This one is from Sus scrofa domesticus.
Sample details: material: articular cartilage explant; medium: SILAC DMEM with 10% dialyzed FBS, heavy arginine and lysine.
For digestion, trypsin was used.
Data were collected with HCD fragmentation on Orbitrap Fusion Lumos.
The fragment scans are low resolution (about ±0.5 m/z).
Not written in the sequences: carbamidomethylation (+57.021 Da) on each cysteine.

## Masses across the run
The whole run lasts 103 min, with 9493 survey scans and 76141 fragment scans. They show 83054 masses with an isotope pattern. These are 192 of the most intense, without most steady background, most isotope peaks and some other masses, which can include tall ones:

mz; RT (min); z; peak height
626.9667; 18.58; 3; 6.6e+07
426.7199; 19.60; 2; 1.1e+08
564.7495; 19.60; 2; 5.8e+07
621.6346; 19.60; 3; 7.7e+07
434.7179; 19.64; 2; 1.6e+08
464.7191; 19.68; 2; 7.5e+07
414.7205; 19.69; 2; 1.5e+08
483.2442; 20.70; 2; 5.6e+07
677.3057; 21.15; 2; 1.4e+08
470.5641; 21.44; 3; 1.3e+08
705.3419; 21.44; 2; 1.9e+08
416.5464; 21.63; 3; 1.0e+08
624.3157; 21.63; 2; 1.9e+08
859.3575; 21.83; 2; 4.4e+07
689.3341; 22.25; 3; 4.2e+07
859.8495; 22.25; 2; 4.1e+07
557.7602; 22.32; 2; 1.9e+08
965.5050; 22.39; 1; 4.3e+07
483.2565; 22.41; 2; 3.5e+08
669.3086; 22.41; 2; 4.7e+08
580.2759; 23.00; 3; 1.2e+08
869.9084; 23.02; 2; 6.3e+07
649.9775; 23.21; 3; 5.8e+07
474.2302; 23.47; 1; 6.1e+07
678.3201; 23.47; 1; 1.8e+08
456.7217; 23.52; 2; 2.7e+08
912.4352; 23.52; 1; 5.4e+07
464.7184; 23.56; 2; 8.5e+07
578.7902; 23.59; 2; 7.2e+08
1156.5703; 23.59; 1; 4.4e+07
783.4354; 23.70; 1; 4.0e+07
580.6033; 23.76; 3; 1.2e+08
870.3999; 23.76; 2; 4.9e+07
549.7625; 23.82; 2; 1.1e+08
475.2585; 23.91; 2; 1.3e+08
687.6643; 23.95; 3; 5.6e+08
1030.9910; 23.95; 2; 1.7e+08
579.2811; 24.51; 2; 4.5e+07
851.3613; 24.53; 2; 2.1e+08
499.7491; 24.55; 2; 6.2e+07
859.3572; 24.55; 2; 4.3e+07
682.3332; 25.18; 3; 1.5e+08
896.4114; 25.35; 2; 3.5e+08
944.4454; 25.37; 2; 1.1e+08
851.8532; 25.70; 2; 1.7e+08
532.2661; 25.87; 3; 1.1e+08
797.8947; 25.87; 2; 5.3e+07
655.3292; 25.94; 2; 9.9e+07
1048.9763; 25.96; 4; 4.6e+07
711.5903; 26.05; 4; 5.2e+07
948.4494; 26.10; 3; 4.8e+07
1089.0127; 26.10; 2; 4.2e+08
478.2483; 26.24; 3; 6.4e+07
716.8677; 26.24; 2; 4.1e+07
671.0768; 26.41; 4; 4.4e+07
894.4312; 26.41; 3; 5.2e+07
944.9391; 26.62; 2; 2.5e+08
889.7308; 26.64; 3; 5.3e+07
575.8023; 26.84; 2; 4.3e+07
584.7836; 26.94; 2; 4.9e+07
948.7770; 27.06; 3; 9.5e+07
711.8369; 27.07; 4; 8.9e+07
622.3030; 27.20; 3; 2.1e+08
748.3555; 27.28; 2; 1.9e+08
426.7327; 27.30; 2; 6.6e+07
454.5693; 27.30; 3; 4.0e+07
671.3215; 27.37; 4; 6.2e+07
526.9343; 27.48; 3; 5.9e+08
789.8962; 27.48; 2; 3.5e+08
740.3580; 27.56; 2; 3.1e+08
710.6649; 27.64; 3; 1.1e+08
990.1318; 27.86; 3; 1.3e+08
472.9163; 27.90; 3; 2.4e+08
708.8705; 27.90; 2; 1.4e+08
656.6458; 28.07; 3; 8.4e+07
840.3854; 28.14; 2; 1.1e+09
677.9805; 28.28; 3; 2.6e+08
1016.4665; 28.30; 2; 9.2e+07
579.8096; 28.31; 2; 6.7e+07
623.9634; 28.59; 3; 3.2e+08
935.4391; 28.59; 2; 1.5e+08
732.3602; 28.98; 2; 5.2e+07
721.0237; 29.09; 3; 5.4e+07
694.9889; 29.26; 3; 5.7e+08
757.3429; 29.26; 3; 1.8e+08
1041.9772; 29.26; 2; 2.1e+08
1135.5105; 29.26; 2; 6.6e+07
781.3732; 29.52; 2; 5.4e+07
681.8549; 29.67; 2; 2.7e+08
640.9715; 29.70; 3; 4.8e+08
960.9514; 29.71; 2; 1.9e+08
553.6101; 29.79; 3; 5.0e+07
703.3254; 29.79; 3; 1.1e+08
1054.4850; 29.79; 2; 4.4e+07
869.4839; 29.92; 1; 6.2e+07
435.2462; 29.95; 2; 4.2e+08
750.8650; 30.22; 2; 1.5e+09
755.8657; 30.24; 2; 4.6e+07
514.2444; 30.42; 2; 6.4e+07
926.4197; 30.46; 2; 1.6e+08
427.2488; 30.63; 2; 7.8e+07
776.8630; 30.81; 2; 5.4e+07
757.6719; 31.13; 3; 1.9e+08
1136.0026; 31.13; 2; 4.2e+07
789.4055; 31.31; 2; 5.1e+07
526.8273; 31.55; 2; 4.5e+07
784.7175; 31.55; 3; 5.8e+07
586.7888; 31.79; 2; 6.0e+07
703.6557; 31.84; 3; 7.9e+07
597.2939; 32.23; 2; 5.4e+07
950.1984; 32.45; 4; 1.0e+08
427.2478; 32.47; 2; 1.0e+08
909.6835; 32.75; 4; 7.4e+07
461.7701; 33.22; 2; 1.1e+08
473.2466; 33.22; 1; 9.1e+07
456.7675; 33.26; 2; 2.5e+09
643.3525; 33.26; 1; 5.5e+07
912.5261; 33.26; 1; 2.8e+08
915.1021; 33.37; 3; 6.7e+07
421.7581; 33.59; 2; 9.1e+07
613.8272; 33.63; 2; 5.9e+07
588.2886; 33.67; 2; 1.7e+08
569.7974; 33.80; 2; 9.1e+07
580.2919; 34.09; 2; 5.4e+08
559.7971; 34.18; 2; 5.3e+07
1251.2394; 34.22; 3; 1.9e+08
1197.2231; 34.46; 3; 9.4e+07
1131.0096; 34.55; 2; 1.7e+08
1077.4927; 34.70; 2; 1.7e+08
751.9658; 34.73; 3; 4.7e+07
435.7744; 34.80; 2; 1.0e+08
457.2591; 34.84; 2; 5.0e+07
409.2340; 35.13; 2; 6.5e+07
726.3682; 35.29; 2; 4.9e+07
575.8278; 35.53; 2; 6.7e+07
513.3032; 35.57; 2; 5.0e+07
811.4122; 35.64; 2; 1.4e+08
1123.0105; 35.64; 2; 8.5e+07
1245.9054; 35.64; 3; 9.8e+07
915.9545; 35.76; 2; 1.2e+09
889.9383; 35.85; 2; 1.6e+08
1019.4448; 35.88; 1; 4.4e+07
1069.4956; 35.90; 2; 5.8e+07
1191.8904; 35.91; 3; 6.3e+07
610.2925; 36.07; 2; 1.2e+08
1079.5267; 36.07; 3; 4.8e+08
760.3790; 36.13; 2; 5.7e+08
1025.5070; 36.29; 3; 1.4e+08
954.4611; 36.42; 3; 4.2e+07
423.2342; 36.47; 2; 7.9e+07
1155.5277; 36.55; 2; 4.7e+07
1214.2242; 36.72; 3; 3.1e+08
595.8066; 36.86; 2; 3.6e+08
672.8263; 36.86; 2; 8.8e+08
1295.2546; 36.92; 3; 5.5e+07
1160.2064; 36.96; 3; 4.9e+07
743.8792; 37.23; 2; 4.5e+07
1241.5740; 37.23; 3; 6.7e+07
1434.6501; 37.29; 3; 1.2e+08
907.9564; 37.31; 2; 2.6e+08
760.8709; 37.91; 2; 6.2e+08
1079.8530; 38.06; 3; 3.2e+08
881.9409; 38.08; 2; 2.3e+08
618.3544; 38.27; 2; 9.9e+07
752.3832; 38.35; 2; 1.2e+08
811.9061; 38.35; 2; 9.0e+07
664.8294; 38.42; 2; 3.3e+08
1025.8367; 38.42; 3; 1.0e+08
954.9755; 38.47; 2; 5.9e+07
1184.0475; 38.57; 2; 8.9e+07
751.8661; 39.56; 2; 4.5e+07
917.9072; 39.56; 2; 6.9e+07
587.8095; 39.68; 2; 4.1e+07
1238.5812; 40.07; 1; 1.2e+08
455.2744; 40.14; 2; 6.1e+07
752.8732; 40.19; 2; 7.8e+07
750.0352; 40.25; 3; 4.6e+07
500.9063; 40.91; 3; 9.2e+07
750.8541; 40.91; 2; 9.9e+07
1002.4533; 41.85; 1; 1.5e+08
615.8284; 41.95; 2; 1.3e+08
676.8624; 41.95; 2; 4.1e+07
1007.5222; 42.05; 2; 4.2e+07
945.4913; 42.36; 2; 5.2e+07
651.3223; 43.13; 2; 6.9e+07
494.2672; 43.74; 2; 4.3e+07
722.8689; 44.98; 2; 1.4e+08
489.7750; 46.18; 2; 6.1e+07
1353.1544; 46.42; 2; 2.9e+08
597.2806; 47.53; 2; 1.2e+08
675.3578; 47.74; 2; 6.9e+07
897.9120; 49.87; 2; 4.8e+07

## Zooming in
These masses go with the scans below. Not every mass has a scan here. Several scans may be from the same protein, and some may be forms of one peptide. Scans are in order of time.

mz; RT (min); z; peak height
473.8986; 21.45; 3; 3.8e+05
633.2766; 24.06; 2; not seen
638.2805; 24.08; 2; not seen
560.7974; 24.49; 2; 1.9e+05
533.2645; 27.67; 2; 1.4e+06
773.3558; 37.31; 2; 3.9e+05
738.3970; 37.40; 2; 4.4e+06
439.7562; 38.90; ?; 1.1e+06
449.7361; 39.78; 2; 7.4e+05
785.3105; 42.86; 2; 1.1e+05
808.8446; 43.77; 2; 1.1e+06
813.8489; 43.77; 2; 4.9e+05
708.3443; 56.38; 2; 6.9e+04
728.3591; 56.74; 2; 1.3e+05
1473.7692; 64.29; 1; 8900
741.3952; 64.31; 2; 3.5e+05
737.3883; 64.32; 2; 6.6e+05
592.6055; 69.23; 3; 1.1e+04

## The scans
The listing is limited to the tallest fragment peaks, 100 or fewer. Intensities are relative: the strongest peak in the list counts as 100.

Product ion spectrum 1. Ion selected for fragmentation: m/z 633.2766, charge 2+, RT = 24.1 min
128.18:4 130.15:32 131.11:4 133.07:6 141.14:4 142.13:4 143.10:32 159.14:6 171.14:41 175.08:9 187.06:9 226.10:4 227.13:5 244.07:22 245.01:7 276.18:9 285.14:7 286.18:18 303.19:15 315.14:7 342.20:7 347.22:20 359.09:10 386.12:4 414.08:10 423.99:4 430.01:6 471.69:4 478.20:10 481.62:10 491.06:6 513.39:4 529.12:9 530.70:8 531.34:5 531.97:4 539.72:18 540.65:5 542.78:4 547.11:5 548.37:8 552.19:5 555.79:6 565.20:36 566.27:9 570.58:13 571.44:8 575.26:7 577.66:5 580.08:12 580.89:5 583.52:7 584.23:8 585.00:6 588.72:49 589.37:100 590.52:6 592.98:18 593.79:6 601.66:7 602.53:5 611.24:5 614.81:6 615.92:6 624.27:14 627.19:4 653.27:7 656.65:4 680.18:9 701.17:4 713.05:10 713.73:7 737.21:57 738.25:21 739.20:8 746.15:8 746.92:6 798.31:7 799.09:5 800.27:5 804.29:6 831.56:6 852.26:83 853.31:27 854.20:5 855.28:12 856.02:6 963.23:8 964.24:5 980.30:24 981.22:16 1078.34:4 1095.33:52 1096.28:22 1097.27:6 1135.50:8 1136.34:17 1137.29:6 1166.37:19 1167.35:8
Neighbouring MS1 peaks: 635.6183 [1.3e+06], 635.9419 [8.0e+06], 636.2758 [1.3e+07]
What each peak is:
- y1 +R, 175.08
- y2 +T, 276.18
- y3 +A, 347.22
- y4 +M, 478.20
- y5 +S, 565.20
- y6 +D, 680.18
- y7 +G, 737.21
- y8 +D, 852.26
- y9 +Q, 980.30
- y10 +D, 1095.33
- y10 2+, 548.37
- y11 +A, 1166.37
- b2 +VA, 171.14
- b3 +D, 286.18
- b4 +Q, 414.08
- b5 +D, 529.12
- b7 +GD, 701.17
- y5-H2O, 547.11
- y9-H2O 2+, 481.62
- y10-NH3, 1078.34
- a2, 143.10
- a4, 386.12
- prec-H2O 2+, 624.27
- y5 13C, 566.27
- y7 13C, 738.25
- y8 13C, 853.31
- y9 13C, 981.22
- y10 13C, 1096.28
- y11 13C, 1167.35
Best match: VADQDGDSMATR
ID confidence: 99%

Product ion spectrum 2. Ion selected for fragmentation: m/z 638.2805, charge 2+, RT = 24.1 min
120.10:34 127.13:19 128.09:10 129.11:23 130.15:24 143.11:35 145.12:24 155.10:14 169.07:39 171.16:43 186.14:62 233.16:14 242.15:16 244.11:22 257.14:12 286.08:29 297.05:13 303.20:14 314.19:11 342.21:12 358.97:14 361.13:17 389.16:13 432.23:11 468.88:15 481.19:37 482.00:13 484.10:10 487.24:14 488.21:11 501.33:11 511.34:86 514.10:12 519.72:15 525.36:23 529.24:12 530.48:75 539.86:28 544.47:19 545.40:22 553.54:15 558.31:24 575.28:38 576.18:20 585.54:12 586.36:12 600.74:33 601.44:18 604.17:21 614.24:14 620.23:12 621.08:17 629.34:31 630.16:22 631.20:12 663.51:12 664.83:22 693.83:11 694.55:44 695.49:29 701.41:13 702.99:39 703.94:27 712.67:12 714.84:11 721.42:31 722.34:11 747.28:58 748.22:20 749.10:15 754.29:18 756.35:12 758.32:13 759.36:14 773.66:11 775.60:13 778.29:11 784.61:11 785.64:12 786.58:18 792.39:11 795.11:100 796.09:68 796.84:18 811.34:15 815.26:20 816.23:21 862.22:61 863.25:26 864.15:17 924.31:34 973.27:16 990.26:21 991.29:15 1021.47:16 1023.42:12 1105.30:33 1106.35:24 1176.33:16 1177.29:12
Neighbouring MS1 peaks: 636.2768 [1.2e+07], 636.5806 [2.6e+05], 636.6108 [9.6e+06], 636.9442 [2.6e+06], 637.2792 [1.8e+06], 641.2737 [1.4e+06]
Against scan 1, the neutral mass is about 10.01 Da heavier. The peaks in common include that scan's b2 and b5. Shifted by that mass: scan 1's y4 to 488.21, y5 to 575.28, y7 to 747.28, y8 to 862.22, y10 to 1105.30.
What each peak is:
- y4, 488.21
- y5 +S, 575.28
- y7 +GD, 747.28
- y8 +D, 862.22
- y10 +DQ, 1105.30
- y11 +A, 1176.33
- b2 +VA, 171.16
- b5 +DQD, 529.24
- a2, 143.11
- y2 or b3, 286.08
- b10 or y9, 990.26
- prec-H2O 2+, 629.34
- y7 13C, 748.22
- y8 13C, 863.25
- y10 13C, 1106.35
- y11 13C, 1177.29
Best match: VADQDGDSMATR(+10)
ID confidence: 99%

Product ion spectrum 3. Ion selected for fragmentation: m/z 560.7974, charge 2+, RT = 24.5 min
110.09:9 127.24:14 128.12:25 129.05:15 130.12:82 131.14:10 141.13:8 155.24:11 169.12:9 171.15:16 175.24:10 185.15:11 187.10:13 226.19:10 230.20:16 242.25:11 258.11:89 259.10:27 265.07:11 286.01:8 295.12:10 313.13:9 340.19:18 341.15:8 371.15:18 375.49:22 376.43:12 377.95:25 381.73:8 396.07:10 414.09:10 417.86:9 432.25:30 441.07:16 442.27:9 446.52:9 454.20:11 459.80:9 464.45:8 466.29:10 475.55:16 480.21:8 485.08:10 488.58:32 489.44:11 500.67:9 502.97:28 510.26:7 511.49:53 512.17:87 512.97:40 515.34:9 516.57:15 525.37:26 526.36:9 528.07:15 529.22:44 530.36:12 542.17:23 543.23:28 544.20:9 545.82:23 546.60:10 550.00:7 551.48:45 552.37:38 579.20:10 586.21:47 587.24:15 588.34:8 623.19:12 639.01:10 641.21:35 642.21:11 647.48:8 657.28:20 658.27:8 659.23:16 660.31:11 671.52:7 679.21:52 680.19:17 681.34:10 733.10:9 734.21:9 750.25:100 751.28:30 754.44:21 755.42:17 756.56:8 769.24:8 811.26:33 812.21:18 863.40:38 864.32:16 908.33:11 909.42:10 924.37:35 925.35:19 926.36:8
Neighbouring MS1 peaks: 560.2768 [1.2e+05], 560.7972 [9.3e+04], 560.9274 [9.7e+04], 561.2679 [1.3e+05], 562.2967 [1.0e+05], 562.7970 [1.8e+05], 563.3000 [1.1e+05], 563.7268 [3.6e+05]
What each peak is:
- y1 +R(+10), 185.15
- y2 +Q, 313.13
- y3 +Q, 441.07
- y4 +T, 542.17
- y5 +H, 679.21
- y5 2+, 340.19
- y6 +A, 750.25
- y7 +I, 863.40
- y7 2+, 432.25
- y8 2+ +W, 525.37
- b2 +AW, 258.11
- b3 +I, 371.15
- b5 +AH, 579.20
- y2-H2O, 295.12
- prec-H2O 2+, 551.48
- immonium H, 110.09
- y6 13C, 751.28
- y7 13C, 864.32
Best match: AWIAHTQQR(+10)
ID confidence: 99%

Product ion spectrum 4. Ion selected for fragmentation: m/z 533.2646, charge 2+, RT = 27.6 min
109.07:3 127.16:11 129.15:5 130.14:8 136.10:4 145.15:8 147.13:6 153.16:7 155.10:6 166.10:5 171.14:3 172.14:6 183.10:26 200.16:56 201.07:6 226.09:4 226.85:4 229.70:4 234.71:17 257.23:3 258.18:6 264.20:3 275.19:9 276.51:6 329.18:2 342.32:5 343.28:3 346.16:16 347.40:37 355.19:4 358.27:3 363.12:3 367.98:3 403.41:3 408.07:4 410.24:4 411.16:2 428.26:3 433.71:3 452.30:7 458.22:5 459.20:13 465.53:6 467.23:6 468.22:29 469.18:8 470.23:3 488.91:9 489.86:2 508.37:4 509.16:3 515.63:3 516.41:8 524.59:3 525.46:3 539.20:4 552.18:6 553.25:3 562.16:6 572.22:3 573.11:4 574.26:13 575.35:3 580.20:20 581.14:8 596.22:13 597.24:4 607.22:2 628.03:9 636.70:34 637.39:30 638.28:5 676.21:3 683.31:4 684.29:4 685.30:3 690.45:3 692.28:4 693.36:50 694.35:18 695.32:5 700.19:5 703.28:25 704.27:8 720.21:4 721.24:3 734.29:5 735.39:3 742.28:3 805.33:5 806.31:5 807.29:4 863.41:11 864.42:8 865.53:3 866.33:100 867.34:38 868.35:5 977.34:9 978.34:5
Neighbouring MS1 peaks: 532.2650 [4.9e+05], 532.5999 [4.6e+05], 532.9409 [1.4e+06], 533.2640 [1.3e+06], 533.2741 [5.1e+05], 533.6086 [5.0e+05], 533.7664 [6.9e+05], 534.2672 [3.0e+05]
What each peak is:
- y1 +K, 147.13
- y2 +Q, 275.19
- y3 +A, 346.16
- y4 +I, 459.20
- y5 +D, 574.26
- y6 +E, 703.28
- y7 +Y, 866.33
- b2 +AQ, 200.16
- b3 +Y, 363.12
- b5 +ED, 607.22
- b6 +I, 720.21
- y3-NH3, 329.18
- y8-NH3, 977.34
- y8-H2O 2+, 488.91
- b2-NH3, 183.10
- a2, 172.14
- immonium Y, 136.10
- y5 13C, 575.35
- y6 13C, 704.27
- y7 13C, 867.34
- y8-NH3 13C, 978.34
Best match: AQYEDIAQK
ID confidence: 95%

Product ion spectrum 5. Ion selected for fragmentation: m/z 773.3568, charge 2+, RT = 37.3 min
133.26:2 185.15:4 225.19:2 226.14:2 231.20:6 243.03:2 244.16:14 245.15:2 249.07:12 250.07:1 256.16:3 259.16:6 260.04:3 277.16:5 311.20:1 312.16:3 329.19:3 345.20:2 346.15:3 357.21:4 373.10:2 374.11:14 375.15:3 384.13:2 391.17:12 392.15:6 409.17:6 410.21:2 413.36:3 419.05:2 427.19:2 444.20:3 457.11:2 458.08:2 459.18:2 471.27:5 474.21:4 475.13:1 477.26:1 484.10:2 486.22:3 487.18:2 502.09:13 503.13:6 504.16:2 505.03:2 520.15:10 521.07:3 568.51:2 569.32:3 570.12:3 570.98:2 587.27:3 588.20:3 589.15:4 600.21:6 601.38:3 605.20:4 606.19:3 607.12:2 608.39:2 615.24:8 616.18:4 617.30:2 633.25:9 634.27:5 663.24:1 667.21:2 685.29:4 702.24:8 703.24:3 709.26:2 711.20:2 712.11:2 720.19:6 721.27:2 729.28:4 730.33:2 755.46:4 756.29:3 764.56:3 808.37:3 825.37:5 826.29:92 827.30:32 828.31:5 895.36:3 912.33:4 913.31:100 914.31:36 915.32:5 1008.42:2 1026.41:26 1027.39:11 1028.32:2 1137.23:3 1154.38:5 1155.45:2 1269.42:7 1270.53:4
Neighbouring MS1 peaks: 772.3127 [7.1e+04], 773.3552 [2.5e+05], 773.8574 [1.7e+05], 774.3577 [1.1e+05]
What each peak is:
- y1 +R(+10), 185.15
- y2 +A, 256.16
- y3 +Q, 384.13
- y4 +S, 471.27
- y5 +E, 600.21
- y6 +E, 729.28
- y7 +P, 826.29
- y8 +S, 913.31
- y9 +L, 1026.41
- y11 +DQ, 1269.42
- b2 +EF, 277.16
- b4 +DQ, 520.15
- b5 +L, 633.25
- b6 +S, 720.19
- y6-H2O, 711.20
- y7-H2O, 808.37
- y8-H2O, 895.36
- b2-H2O, 259.16
- b3-H2O, 374.11
- b4-H2O, 502.09
- b5-H2O, 615.24
- b6-H2O, 702.24
- a2, 249.07
- a5, 605.20
- b3-H2O 13C, 375.15
- b4 13C, 521.07
- y5 13C, 601.38
- b6 13C, 721.27
- y6 13C, 730.33
- y7 13C, 827.30
- y8 13C, 914.31
- y9 13C, 1027.39
- y11 13C, 1270.53
Best match: EFDQLSPEESQAR(+10)
ID confidence: 99%

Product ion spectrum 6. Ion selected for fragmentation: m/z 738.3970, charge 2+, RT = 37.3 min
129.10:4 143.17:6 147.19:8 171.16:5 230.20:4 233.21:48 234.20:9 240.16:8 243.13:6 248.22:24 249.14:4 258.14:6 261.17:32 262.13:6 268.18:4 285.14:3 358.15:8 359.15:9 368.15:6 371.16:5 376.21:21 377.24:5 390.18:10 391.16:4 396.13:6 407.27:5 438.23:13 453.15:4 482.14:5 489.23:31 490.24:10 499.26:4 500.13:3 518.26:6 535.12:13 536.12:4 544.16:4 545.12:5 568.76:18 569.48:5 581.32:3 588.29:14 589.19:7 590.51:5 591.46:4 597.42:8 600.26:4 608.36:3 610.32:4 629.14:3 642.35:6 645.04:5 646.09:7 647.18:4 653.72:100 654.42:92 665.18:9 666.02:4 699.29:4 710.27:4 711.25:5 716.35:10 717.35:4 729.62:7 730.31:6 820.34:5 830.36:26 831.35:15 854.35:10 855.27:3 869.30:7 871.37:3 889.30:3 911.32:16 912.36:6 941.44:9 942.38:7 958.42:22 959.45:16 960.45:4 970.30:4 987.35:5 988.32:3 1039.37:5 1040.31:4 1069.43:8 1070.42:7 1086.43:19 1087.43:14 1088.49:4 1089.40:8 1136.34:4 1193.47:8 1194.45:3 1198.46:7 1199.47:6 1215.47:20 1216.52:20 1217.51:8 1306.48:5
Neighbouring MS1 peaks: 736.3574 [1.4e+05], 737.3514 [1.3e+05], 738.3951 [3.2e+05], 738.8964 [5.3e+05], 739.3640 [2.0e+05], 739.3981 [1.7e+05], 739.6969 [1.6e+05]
What each peak is:
- y1 +K, 147.19
- y2 +T, 248.22
- y3 +Q, 376.21
- y4 +L, 489.23
- y5 +V, 588.29
- y6 +Q, 716.35
- y7 +N, 830.36
- y8 +Q, 958.42
- y9 +Q, 1086.43
- y10 +E, 1215.47
- y11 2+ +L, 665.18
- b2 +FL, 261.17
- b3 +E, 390.18
- b4 +Q, 518.26
- b8, 987.35
- y1-H2O, 129.10
- y3-H2O, 358.15
- y6-NH3, 699.29
- y8-NH3, 941.44
- y9-NH3, 1069.43
- y10-NH3, 1198.46
- b2-H2O, 243.13
- b5-NH3, 629.14
- b7-NH3, 871.37
- b8-NH3, 970.30
- a2, 233.21
- y3-NH3 or y6 2+, 359.15
- y3 13C, 377.24
- b3 13C, 391.16
- y5 13C, 589.19
- y6 13C, 717.35
- y7 13C, 831.35
- y8-NH3 13C, 942.38
- y8 13C, 959.45
- b8 13C, 988.32
- y9 13C, 1087.43
- y10-NH3 13C, 1199.47
Best match: FLEQQNQVLQTK
ID confidence: 99%

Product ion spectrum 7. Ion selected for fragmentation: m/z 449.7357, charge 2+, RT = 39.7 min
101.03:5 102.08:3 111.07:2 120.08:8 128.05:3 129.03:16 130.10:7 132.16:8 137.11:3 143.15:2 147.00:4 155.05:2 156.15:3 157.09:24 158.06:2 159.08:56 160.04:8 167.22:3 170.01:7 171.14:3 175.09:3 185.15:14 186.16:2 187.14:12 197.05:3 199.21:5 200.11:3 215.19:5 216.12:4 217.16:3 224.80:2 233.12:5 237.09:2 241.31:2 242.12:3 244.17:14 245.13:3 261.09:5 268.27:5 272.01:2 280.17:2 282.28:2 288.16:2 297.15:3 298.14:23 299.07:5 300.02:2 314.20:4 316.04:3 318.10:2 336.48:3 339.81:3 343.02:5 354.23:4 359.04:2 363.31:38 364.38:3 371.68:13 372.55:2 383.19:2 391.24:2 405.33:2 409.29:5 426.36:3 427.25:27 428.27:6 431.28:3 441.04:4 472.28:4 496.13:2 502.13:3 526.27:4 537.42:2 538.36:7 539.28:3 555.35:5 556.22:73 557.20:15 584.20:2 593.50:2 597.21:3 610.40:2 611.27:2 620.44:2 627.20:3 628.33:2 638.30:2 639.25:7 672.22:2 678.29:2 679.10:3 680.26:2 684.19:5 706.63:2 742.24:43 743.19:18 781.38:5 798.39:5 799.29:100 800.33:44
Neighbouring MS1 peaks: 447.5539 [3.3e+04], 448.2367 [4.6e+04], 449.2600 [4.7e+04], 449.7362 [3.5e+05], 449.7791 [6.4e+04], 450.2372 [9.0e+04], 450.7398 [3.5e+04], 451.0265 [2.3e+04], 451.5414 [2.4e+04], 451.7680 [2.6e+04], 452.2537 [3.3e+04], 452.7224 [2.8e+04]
What each peak is:
- y1 +R(+10), 185.15
- y2 +L, 298.14
- y3 +E, 427.25
- y4 +E, 556.22
- y5 +W, 742.24
- y5 2+, 371.68
- y6 +G, 799.29
- b2 +VG, 157.09
- b3 +W, 343.02
- b4 +E, 472.28
- a2, 129.03
- immonium W, 159.08
- y3 13C, 428.27
- y4 13C, 557.20
- y5 13C, 743.19
- y6 13C, 800.33
Best match: VGWEELR(+10)
ID confidence: 99%

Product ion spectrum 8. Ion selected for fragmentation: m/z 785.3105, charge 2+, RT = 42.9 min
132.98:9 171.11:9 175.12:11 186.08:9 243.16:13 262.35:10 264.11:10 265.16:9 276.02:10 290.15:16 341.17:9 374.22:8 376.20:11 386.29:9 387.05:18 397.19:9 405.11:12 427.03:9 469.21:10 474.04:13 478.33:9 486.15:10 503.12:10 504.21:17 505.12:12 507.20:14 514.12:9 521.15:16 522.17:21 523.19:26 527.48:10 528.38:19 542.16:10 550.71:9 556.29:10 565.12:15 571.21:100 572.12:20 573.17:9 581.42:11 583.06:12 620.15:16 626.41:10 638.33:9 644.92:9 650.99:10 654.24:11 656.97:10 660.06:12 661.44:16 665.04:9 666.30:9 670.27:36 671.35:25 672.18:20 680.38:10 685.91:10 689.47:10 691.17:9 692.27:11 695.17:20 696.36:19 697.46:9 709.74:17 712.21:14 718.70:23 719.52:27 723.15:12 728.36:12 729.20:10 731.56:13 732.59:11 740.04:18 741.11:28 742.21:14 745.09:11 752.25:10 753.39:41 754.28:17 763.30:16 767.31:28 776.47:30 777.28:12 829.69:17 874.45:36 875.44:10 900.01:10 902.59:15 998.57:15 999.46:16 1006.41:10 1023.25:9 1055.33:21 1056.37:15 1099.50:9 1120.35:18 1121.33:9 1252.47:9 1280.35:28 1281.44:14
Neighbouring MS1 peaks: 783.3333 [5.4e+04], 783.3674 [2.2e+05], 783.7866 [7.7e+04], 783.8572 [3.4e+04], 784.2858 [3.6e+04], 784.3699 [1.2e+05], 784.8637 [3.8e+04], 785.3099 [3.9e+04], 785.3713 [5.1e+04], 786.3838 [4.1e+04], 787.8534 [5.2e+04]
What each peak is:
- y1 +R, 175.12
- y3 +PD, 387.05
- y4 +S, 474.04
- y5 +P, 571.21
- y6 +V, 670.27
- y8 +GF, 874.45
- y10 +DM, 1120.35
- b4, 565.12
- b6 +MG, 753.39
- a1, 132.98
- y2 or b2, 290.15
- b11 or y11, 1280.35
- prec-H2O 2+, 776.47
- y5 13C, 572.12
- b6 13C, 754.28
- y8 13C, 875.44
- y10 13C, 1121.33
Best match: CECDMGFVPSPDR
ID confidence: 99%

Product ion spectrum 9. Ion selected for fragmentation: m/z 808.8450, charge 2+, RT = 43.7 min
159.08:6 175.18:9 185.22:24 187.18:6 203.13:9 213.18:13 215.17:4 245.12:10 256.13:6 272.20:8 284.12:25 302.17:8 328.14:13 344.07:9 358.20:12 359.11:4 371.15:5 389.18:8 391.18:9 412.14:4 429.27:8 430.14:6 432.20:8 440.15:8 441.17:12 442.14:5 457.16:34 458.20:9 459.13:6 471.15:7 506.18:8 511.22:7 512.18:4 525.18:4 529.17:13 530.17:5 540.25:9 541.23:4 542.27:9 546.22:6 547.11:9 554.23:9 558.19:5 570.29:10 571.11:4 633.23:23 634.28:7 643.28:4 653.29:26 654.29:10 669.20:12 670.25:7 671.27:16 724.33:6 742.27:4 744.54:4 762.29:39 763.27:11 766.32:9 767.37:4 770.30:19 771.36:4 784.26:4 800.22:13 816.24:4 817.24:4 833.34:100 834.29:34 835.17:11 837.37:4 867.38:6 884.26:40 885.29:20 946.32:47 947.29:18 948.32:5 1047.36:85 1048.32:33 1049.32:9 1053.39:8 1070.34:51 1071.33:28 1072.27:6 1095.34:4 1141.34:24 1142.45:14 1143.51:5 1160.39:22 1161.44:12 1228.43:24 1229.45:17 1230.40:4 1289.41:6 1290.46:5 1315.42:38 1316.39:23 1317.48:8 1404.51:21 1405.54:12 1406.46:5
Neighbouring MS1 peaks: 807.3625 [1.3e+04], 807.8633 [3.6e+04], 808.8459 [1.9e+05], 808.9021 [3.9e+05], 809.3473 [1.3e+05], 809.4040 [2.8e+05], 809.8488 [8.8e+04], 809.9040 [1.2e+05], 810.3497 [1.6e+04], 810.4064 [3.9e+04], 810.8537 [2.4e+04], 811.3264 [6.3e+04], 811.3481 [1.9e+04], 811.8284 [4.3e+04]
What each peak is:
- y3 +TDR, 391.18
- y4 +D, 506.18
- y5 +Y, 669.20
- y6 +T, 770.30
- y7 +N, 884.26
- y8 +W, 1070.34
- y9 +A, 1141.34
- y10 +S, 1228.43
- y11 +S, 1315.42
- b3 +DSV, 302.17
- b4 +S, 389.18
- b6 +SA, 547.11
- b9 +WNT, 948.32
- y8-NH3, 1053.39
- b3-H2O, 284.12
- b4-H2O, 371.15
- b6-H2O, 529.17
- immonium W, 159.08
- b6-H2O 13C, 530.17
- y5 13C, 670.25
- y6 13C, 771.36
- y7 13C, 885.29
- y8 13C, 1071.33
- y9 13C, 1142.45
- y10 13C, 1229.45
- y11 13C, 1316.39
Best match: DSVSSAWNTYDTDR
ID confidence: 99%

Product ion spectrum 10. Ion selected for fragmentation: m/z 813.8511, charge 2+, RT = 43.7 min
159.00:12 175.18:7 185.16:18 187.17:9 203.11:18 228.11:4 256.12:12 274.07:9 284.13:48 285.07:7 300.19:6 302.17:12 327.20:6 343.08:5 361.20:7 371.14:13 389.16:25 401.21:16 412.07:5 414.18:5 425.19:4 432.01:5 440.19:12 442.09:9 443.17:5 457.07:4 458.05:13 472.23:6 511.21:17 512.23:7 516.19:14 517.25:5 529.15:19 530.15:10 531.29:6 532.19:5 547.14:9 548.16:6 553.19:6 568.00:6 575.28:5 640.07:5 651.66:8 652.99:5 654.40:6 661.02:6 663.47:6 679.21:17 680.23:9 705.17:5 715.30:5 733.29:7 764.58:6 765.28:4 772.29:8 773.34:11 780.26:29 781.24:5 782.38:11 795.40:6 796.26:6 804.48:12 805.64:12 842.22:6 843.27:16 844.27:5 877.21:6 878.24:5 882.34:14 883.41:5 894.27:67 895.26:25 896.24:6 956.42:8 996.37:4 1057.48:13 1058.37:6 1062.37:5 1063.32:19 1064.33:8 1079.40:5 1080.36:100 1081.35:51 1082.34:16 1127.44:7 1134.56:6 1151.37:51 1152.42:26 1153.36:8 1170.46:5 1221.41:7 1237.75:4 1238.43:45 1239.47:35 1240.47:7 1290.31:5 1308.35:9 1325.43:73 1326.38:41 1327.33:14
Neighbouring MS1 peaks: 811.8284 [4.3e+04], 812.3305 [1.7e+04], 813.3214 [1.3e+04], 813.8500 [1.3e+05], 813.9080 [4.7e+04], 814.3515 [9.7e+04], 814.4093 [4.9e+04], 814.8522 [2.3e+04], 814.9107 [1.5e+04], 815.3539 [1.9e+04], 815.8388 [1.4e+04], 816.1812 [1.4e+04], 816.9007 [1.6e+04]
Against scan 9, this peptide measures about 10.01 Da heavier. Shared peaks include scan 9's b3, b4 and b6. Moved by the same mass: scan 9's y3 to 401.21, y4 to 516.19, y5 to 679.21, y6 to 780.26, y7 to 894.27.
What each peak is:
- y1 +R(+10), 185.16
- y2 +D, 300.19
- y3 +T, 401.21
- y4 +D, 516.19
- y5 +Y, 679.21
- y6 +T, 780.26
- y7 +N, 894.27
- y8 +W, 1080.36
- y9 +A, 1151.37
- y10 +S, 1238.43
- y11 +S, 1325.43
- b2 +DS, 203.11
- b3 +V, 302.17
- b4 +S, 389.16
- b6 +SA, 547.14
- b7 +W, 733.29
- y7-NH3, 877.21
- y8-H2O, 1062.37
- y8-NH3, 1063.32
- y10-NH3, 1221.41
- b3-H2O, 284.13
- b4-H2O, 371.14
- b5-H2O, 458.05
- b6-H2O, 529.15
- b7-H2O, 715.30
- a3, 274.07
- a4, 361.20
- immonium W, 159.00
- y4 13C, 517.25
- y5 13C, 680.23
- y6 13C, 781.24
- y7 13C, 895.26
- y8-NH3 13C, 1064.33
- y8 13C, 1081.35
- y9 13C, 1152.42
- y10 13C, 1239.47
- y11 13C, 1326.38
Best match: DSVSSAWNTYDTDR(+10)
ID confidence: 99%

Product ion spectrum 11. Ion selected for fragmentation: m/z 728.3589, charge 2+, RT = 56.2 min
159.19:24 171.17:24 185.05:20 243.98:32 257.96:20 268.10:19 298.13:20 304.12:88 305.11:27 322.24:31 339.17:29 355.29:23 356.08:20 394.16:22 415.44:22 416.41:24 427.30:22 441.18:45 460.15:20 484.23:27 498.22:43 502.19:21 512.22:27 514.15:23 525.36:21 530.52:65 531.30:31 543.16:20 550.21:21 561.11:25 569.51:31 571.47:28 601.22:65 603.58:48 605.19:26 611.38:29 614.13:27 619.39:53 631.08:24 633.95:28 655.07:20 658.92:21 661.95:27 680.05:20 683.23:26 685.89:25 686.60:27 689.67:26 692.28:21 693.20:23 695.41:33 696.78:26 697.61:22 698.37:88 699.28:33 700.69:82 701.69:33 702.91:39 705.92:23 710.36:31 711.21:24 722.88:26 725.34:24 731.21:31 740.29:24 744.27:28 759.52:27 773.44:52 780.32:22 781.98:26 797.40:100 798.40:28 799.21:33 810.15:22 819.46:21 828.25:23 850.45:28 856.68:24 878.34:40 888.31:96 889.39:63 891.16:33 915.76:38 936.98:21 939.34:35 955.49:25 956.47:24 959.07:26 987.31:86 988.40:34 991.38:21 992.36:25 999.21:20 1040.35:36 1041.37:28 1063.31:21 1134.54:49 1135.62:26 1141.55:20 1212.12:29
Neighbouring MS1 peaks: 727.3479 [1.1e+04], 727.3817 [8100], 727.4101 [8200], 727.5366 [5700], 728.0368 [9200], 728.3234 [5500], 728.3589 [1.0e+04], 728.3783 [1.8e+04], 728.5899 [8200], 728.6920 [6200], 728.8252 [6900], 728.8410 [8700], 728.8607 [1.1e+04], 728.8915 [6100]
What each peak is:
- y1 +R(+10), 185.05
- y2 +L, 298.13
- y3 +E, 427.30
- y4 +A, 498.22
- y5 +L, 611.38
- y6 +S, 698.37
- y7 +V, 797.40
- y9 +GW, 1040.35
- b3 +AGD, 243.98
- b8-H2O, 740.29
- immonium W, 159.19
- y6 13C, 699.28
- y7 13C, 798.40
- y9 13C, 1041.37
Best match: AGDGDGWVSLAELR(+10)
ID confidence: 99%

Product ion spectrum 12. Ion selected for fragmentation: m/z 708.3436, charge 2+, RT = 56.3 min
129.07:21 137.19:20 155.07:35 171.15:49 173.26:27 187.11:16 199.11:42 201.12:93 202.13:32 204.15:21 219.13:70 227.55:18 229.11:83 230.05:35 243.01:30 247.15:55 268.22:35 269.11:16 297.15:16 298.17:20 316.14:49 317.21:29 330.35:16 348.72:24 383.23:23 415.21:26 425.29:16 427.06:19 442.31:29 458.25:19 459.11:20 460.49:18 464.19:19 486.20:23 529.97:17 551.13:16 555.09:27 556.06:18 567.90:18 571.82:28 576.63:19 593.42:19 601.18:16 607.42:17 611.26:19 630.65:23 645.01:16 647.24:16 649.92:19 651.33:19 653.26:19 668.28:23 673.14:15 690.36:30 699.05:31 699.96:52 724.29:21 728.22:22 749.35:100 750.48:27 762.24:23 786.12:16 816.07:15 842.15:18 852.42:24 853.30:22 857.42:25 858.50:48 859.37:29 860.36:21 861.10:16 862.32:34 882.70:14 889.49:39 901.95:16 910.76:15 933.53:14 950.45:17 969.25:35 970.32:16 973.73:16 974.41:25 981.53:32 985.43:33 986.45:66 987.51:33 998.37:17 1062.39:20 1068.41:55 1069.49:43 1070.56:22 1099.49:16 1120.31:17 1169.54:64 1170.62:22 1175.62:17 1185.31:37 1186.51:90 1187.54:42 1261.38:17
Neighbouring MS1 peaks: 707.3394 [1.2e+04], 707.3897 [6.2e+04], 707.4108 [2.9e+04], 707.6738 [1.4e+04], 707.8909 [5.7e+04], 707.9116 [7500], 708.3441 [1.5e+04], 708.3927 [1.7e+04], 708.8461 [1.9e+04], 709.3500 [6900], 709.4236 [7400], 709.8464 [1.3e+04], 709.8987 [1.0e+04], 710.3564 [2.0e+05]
What each peak is:
- y1 +K(+8), 155.07
- y2 +L, 268.22
- y5 +DDI, 611.26
- y6 +L, 724.29
- y7 +Q, 852.42
- y8 +E, 981.53
- y9 +S, 1068.41
- y10 +T, 1169.54
- b2 +DM, 247.15
- b11, 1261.38
- b2-H2O, 229.11
- a2, 219.13
- prec-H2O 2+, 699.05
- y9 13C, 1069.49
- y10 13C, 1170.62
Best match: DMTSEQLDDILK(+8)
ID confidence: 99%

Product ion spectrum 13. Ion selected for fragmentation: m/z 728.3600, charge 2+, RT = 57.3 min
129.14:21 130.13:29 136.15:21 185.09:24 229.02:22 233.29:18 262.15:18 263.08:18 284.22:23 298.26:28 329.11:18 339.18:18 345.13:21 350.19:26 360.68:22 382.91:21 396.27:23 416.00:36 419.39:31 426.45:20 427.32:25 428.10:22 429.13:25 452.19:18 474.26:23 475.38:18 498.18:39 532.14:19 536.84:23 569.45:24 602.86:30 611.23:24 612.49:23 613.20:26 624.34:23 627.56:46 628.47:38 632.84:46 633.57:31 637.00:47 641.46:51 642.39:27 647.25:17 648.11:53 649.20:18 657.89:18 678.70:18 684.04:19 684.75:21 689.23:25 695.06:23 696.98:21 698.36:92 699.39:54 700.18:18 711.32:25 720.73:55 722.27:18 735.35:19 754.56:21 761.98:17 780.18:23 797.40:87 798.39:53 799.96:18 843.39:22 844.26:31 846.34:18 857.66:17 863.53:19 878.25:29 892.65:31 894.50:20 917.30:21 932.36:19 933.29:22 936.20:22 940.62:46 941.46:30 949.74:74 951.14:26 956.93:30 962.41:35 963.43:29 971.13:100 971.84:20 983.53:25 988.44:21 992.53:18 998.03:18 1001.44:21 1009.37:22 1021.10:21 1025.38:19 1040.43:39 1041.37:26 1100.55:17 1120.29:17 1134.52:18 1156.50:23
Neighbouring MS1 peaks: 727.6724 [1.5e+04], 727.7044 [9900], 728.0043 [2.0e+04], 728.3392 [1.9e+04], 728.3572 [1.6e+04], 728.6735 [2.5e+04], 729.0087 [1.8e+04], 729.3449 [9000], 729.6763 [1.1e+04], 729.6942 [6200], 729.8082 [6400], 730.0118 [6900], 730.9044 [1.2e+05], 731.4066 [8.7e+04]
Same precursor as scan 11. The peaks in common include that scan's y1, y2, y4, y5, y6, y7 and y9.
What each peak is:
- y1 +R(+10), 185.09
- y2 +L, 298.26
- y4 +AE, 498.18
- y5 +L, 611.23
- y6 +S, 698.36
- y7 +V, 797.40
- y8 +W, 983.53
- y9 +G, 1040.43
- b5, 416.00
- y6 13C, 699.39
- y7 13C, 798.39
- y9 13C, 1041.37
Best match: AGDGDGWVSLAELR(+10)
ID confidence: 99%

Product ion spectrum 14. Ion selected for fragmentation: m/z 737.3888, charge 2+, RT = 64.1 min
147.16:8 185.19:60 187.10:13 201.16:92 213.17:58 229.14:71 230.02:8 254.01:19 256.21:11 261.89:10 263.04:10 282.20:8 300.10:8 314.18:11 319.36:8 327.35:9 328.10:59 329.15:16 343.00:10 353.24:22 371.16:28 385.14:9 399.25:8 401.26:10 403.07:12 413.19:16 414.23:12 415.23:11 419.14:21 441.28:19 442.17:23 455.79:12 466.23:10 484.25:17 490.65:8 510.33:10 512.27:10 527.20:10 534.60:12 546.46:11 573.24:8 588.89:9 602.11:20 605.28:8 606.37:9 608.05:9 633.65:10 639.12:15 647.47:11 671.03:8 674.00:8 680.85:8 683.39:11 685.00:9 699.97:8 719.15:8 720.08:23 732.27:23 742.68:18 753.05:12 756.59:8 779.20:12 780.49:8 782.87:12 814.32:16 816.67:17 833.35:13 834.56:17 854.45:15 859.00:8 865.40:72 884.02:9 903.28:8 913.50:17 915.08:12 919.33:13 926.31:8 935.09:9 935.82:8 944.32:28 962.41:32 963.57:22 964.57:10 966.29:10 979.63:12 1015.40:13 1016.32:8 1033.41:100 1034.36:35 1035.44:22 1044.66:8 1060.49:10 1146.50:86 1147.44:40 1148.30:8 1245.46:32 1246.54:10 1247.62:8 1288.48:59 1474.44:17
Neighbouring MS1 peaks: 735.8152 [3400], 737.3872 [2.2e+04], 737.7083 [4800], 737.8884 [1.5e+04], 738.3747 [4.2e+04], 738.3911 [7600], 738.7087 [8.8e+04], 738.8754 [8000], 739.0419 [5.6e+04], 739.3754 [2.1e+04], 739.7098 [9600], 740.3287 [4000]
What each peak is:
- y1 +K, 147.16
- y6, 732.27
- y7 +T, 833.35
- y8 +E, 962.41
- y9 +A, 1033.41
- y10 +I, 1146.50
- y11 +V, 1245.46
- b2 +DI, 229.14
- b3 +V, 328.10
- b4 +I, 441.28
- b5 +A, 512.27
- y9-H2O, 1015.40
- a2, 201.16
- a3, 300.10
- a4, 413.19
- a5, 484.25
- y8 13C, 963.57
- y9-H2O 13C, 1016.32
- y9 13C, 1034.36
- y10 13C, 1147.44
- y11 13C, 1246.54
Best match: DIVIAETLEDLDK
ID confidence: 99%

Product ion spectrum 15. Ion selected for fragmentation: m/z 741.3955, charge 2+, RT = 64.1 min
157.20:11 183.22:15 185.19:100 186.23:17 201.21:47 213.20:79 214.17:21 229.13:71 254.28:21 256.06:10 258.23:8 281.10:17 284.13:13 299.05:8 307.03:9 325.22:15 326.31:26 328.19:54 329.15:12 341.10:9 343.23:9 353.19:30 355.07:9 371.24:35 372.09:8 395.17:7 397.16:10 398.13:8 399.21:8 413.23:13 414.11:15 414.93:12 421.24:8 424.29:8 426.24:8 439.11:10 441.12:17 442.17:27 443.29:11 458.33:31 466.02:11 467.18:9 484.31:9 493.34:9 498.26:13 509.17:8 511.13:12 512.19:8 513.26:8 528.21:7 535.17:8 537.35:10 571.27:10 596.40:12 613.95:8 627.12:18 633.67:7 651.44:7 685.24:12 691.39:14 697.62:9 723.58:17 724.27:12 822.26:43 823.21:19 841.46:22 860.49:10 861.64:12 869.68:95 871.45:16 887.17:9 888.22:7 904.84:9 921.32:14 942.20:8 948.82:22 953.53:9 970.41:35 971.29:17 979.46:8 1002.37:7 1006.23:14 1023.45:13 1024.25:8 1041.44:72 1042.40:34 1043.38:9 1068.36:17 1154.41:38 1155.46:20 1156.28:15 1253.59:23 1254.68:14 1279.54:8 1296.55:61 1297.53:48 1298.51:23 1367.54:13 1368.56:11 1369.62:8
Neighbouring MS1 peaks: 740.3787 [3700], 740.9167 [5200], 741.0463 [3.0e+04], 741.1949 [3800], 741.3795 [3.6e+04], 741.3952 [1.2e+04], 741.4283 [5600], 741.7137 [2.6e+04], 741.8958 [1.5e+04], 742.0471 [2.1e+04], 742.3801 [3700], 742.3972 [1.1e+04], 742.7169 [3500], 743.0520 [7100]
Relative to scan 14, this peptide measures about 8.01 Da heavier. The peaks in common include scan 14's b2, b3 and b4. Shifted by that mass: that scan's y7 to 841.46, y8 to 970.41, y9 to 1041.44, y10 to 1154.41, y11 to 1253.59.
What each peak is:
- y4, 498.26
- y5 +E, 627.12
- y7 +TL, 841.46
- y7 2+, 421.24
- y8 +E, 970.41
- y9 +A, 1041.44
- y10 +I, 1154.41
- y11 +V, 1253.59
- b2 +DI, 229.13
- b3 +V, 328.19
- b4 +I, 441.12
- y9-H2O, 1023.45
- b7-H2O, 724.27
- a2, 201.21
- a4, 413.23
- a5, 484.31
- y8 13C, 971.29
- y9 13C, 1042.40
- y10 13C, 1155.46
- y11 13C, 1254.68
Best match: DIVIAETLEDLDK(+8)
ID confidence: 99%

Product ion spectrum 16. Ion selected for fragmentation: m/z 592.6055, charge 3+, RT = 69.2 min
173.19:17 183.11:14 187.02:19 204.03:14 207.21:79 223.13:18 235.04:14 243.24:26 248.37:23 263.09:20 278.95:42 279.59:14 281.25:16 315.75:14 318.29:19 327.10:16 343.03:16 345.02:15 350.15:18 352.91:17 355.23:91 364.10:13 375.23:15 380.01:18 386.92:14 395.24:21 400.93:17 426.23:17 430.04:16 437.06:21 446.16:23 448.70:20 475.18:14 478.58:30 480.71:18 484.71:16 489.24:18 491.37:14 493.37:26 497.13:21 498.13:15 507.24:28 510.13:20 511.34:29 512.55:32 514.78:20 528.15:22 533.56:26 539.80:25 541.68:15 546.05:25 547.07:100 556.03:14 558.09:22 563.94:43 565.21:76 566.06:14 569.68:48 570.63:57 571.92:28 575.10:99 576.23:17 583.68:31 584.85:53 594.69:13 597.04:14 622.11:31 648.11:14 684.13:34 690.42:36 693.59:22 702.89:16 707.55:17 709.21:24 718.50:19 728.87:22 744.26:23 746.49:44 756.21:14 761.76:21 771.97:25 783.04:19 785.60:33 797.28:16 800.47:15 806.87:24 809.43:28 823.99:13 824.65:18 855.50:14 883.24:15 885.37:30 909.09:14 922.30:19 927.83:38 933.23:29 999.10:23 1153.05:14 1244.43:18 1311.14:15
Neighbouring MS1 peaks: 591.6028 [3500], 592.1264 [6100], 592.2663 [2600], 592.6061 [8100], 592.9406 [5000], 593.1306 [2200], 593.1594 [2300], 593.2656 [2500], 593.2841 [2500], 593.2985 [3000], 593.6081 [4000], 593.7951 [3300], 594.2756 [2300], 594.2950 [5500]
What each peak is: none
Best match: no peptide assigned

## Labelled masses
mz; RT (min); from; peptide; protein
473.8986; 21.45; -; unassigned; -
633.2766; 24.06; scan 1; VADQDGDSMATR; RCN3
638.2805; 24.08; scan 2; VADQDGDSMATR(+10); RCN3
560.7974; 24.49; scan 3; AWIAHTQQR(+10); RCN3
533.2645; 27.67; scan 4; AQYEDIAQK; KRT1 of Homo sapiens (or a close relative), a contaminant
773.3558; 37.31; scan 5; EFDQLSPEESQAR(+10); RCN3
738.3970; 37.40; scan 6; FLEQQNQVLQTK; KRT1 of Homo sapiens (or a close relative), a contaminant
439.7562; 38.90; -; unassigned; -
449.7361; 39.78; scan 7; VGWEELR(+10); RCN3
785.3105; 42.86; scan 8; CECDMGFVPSPDR; a variant or close relative of FBN1
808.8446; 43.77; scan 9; DSVSSAWNTYDTDR; RCN3
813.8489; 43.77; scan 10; DSVSSAWNTYDTDR(+10); RCN3
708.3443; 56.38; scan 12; DMTSEQLDDILK(+8); ATP1A1
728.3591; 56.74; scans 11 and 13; AGDGDGWVSLAELR(+10); RCN3
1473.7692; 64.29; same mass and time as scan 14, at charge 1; DIVIAETLEDLDK; RCN3
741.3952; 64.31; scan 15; DIVIAETLEDLDK(+8); RCN3
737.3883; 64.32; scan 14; DIVIAETLEDLDK; RCN3
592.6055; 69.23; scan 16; unassigned; -

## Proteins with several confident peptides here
- Scans 1, 2, 3, 5, 7, 9, 10, 11, 13, 14 and 15: 7 peptides of Reticulocalbin-3 (RCN3, A0A8D1X3N0). These scans cover residues 74-86, 97-119, 123-136, 140-146, 181-192 and 209-221 of its 335 residues.
- Scans 4 and 6: 2 peptides of Keratin, type II cytoskeletal 1 (KRT1, P04264, Homo sapiens), a common contaminant. These scans cover residues 200-211 and 356-364 of its 644 residues.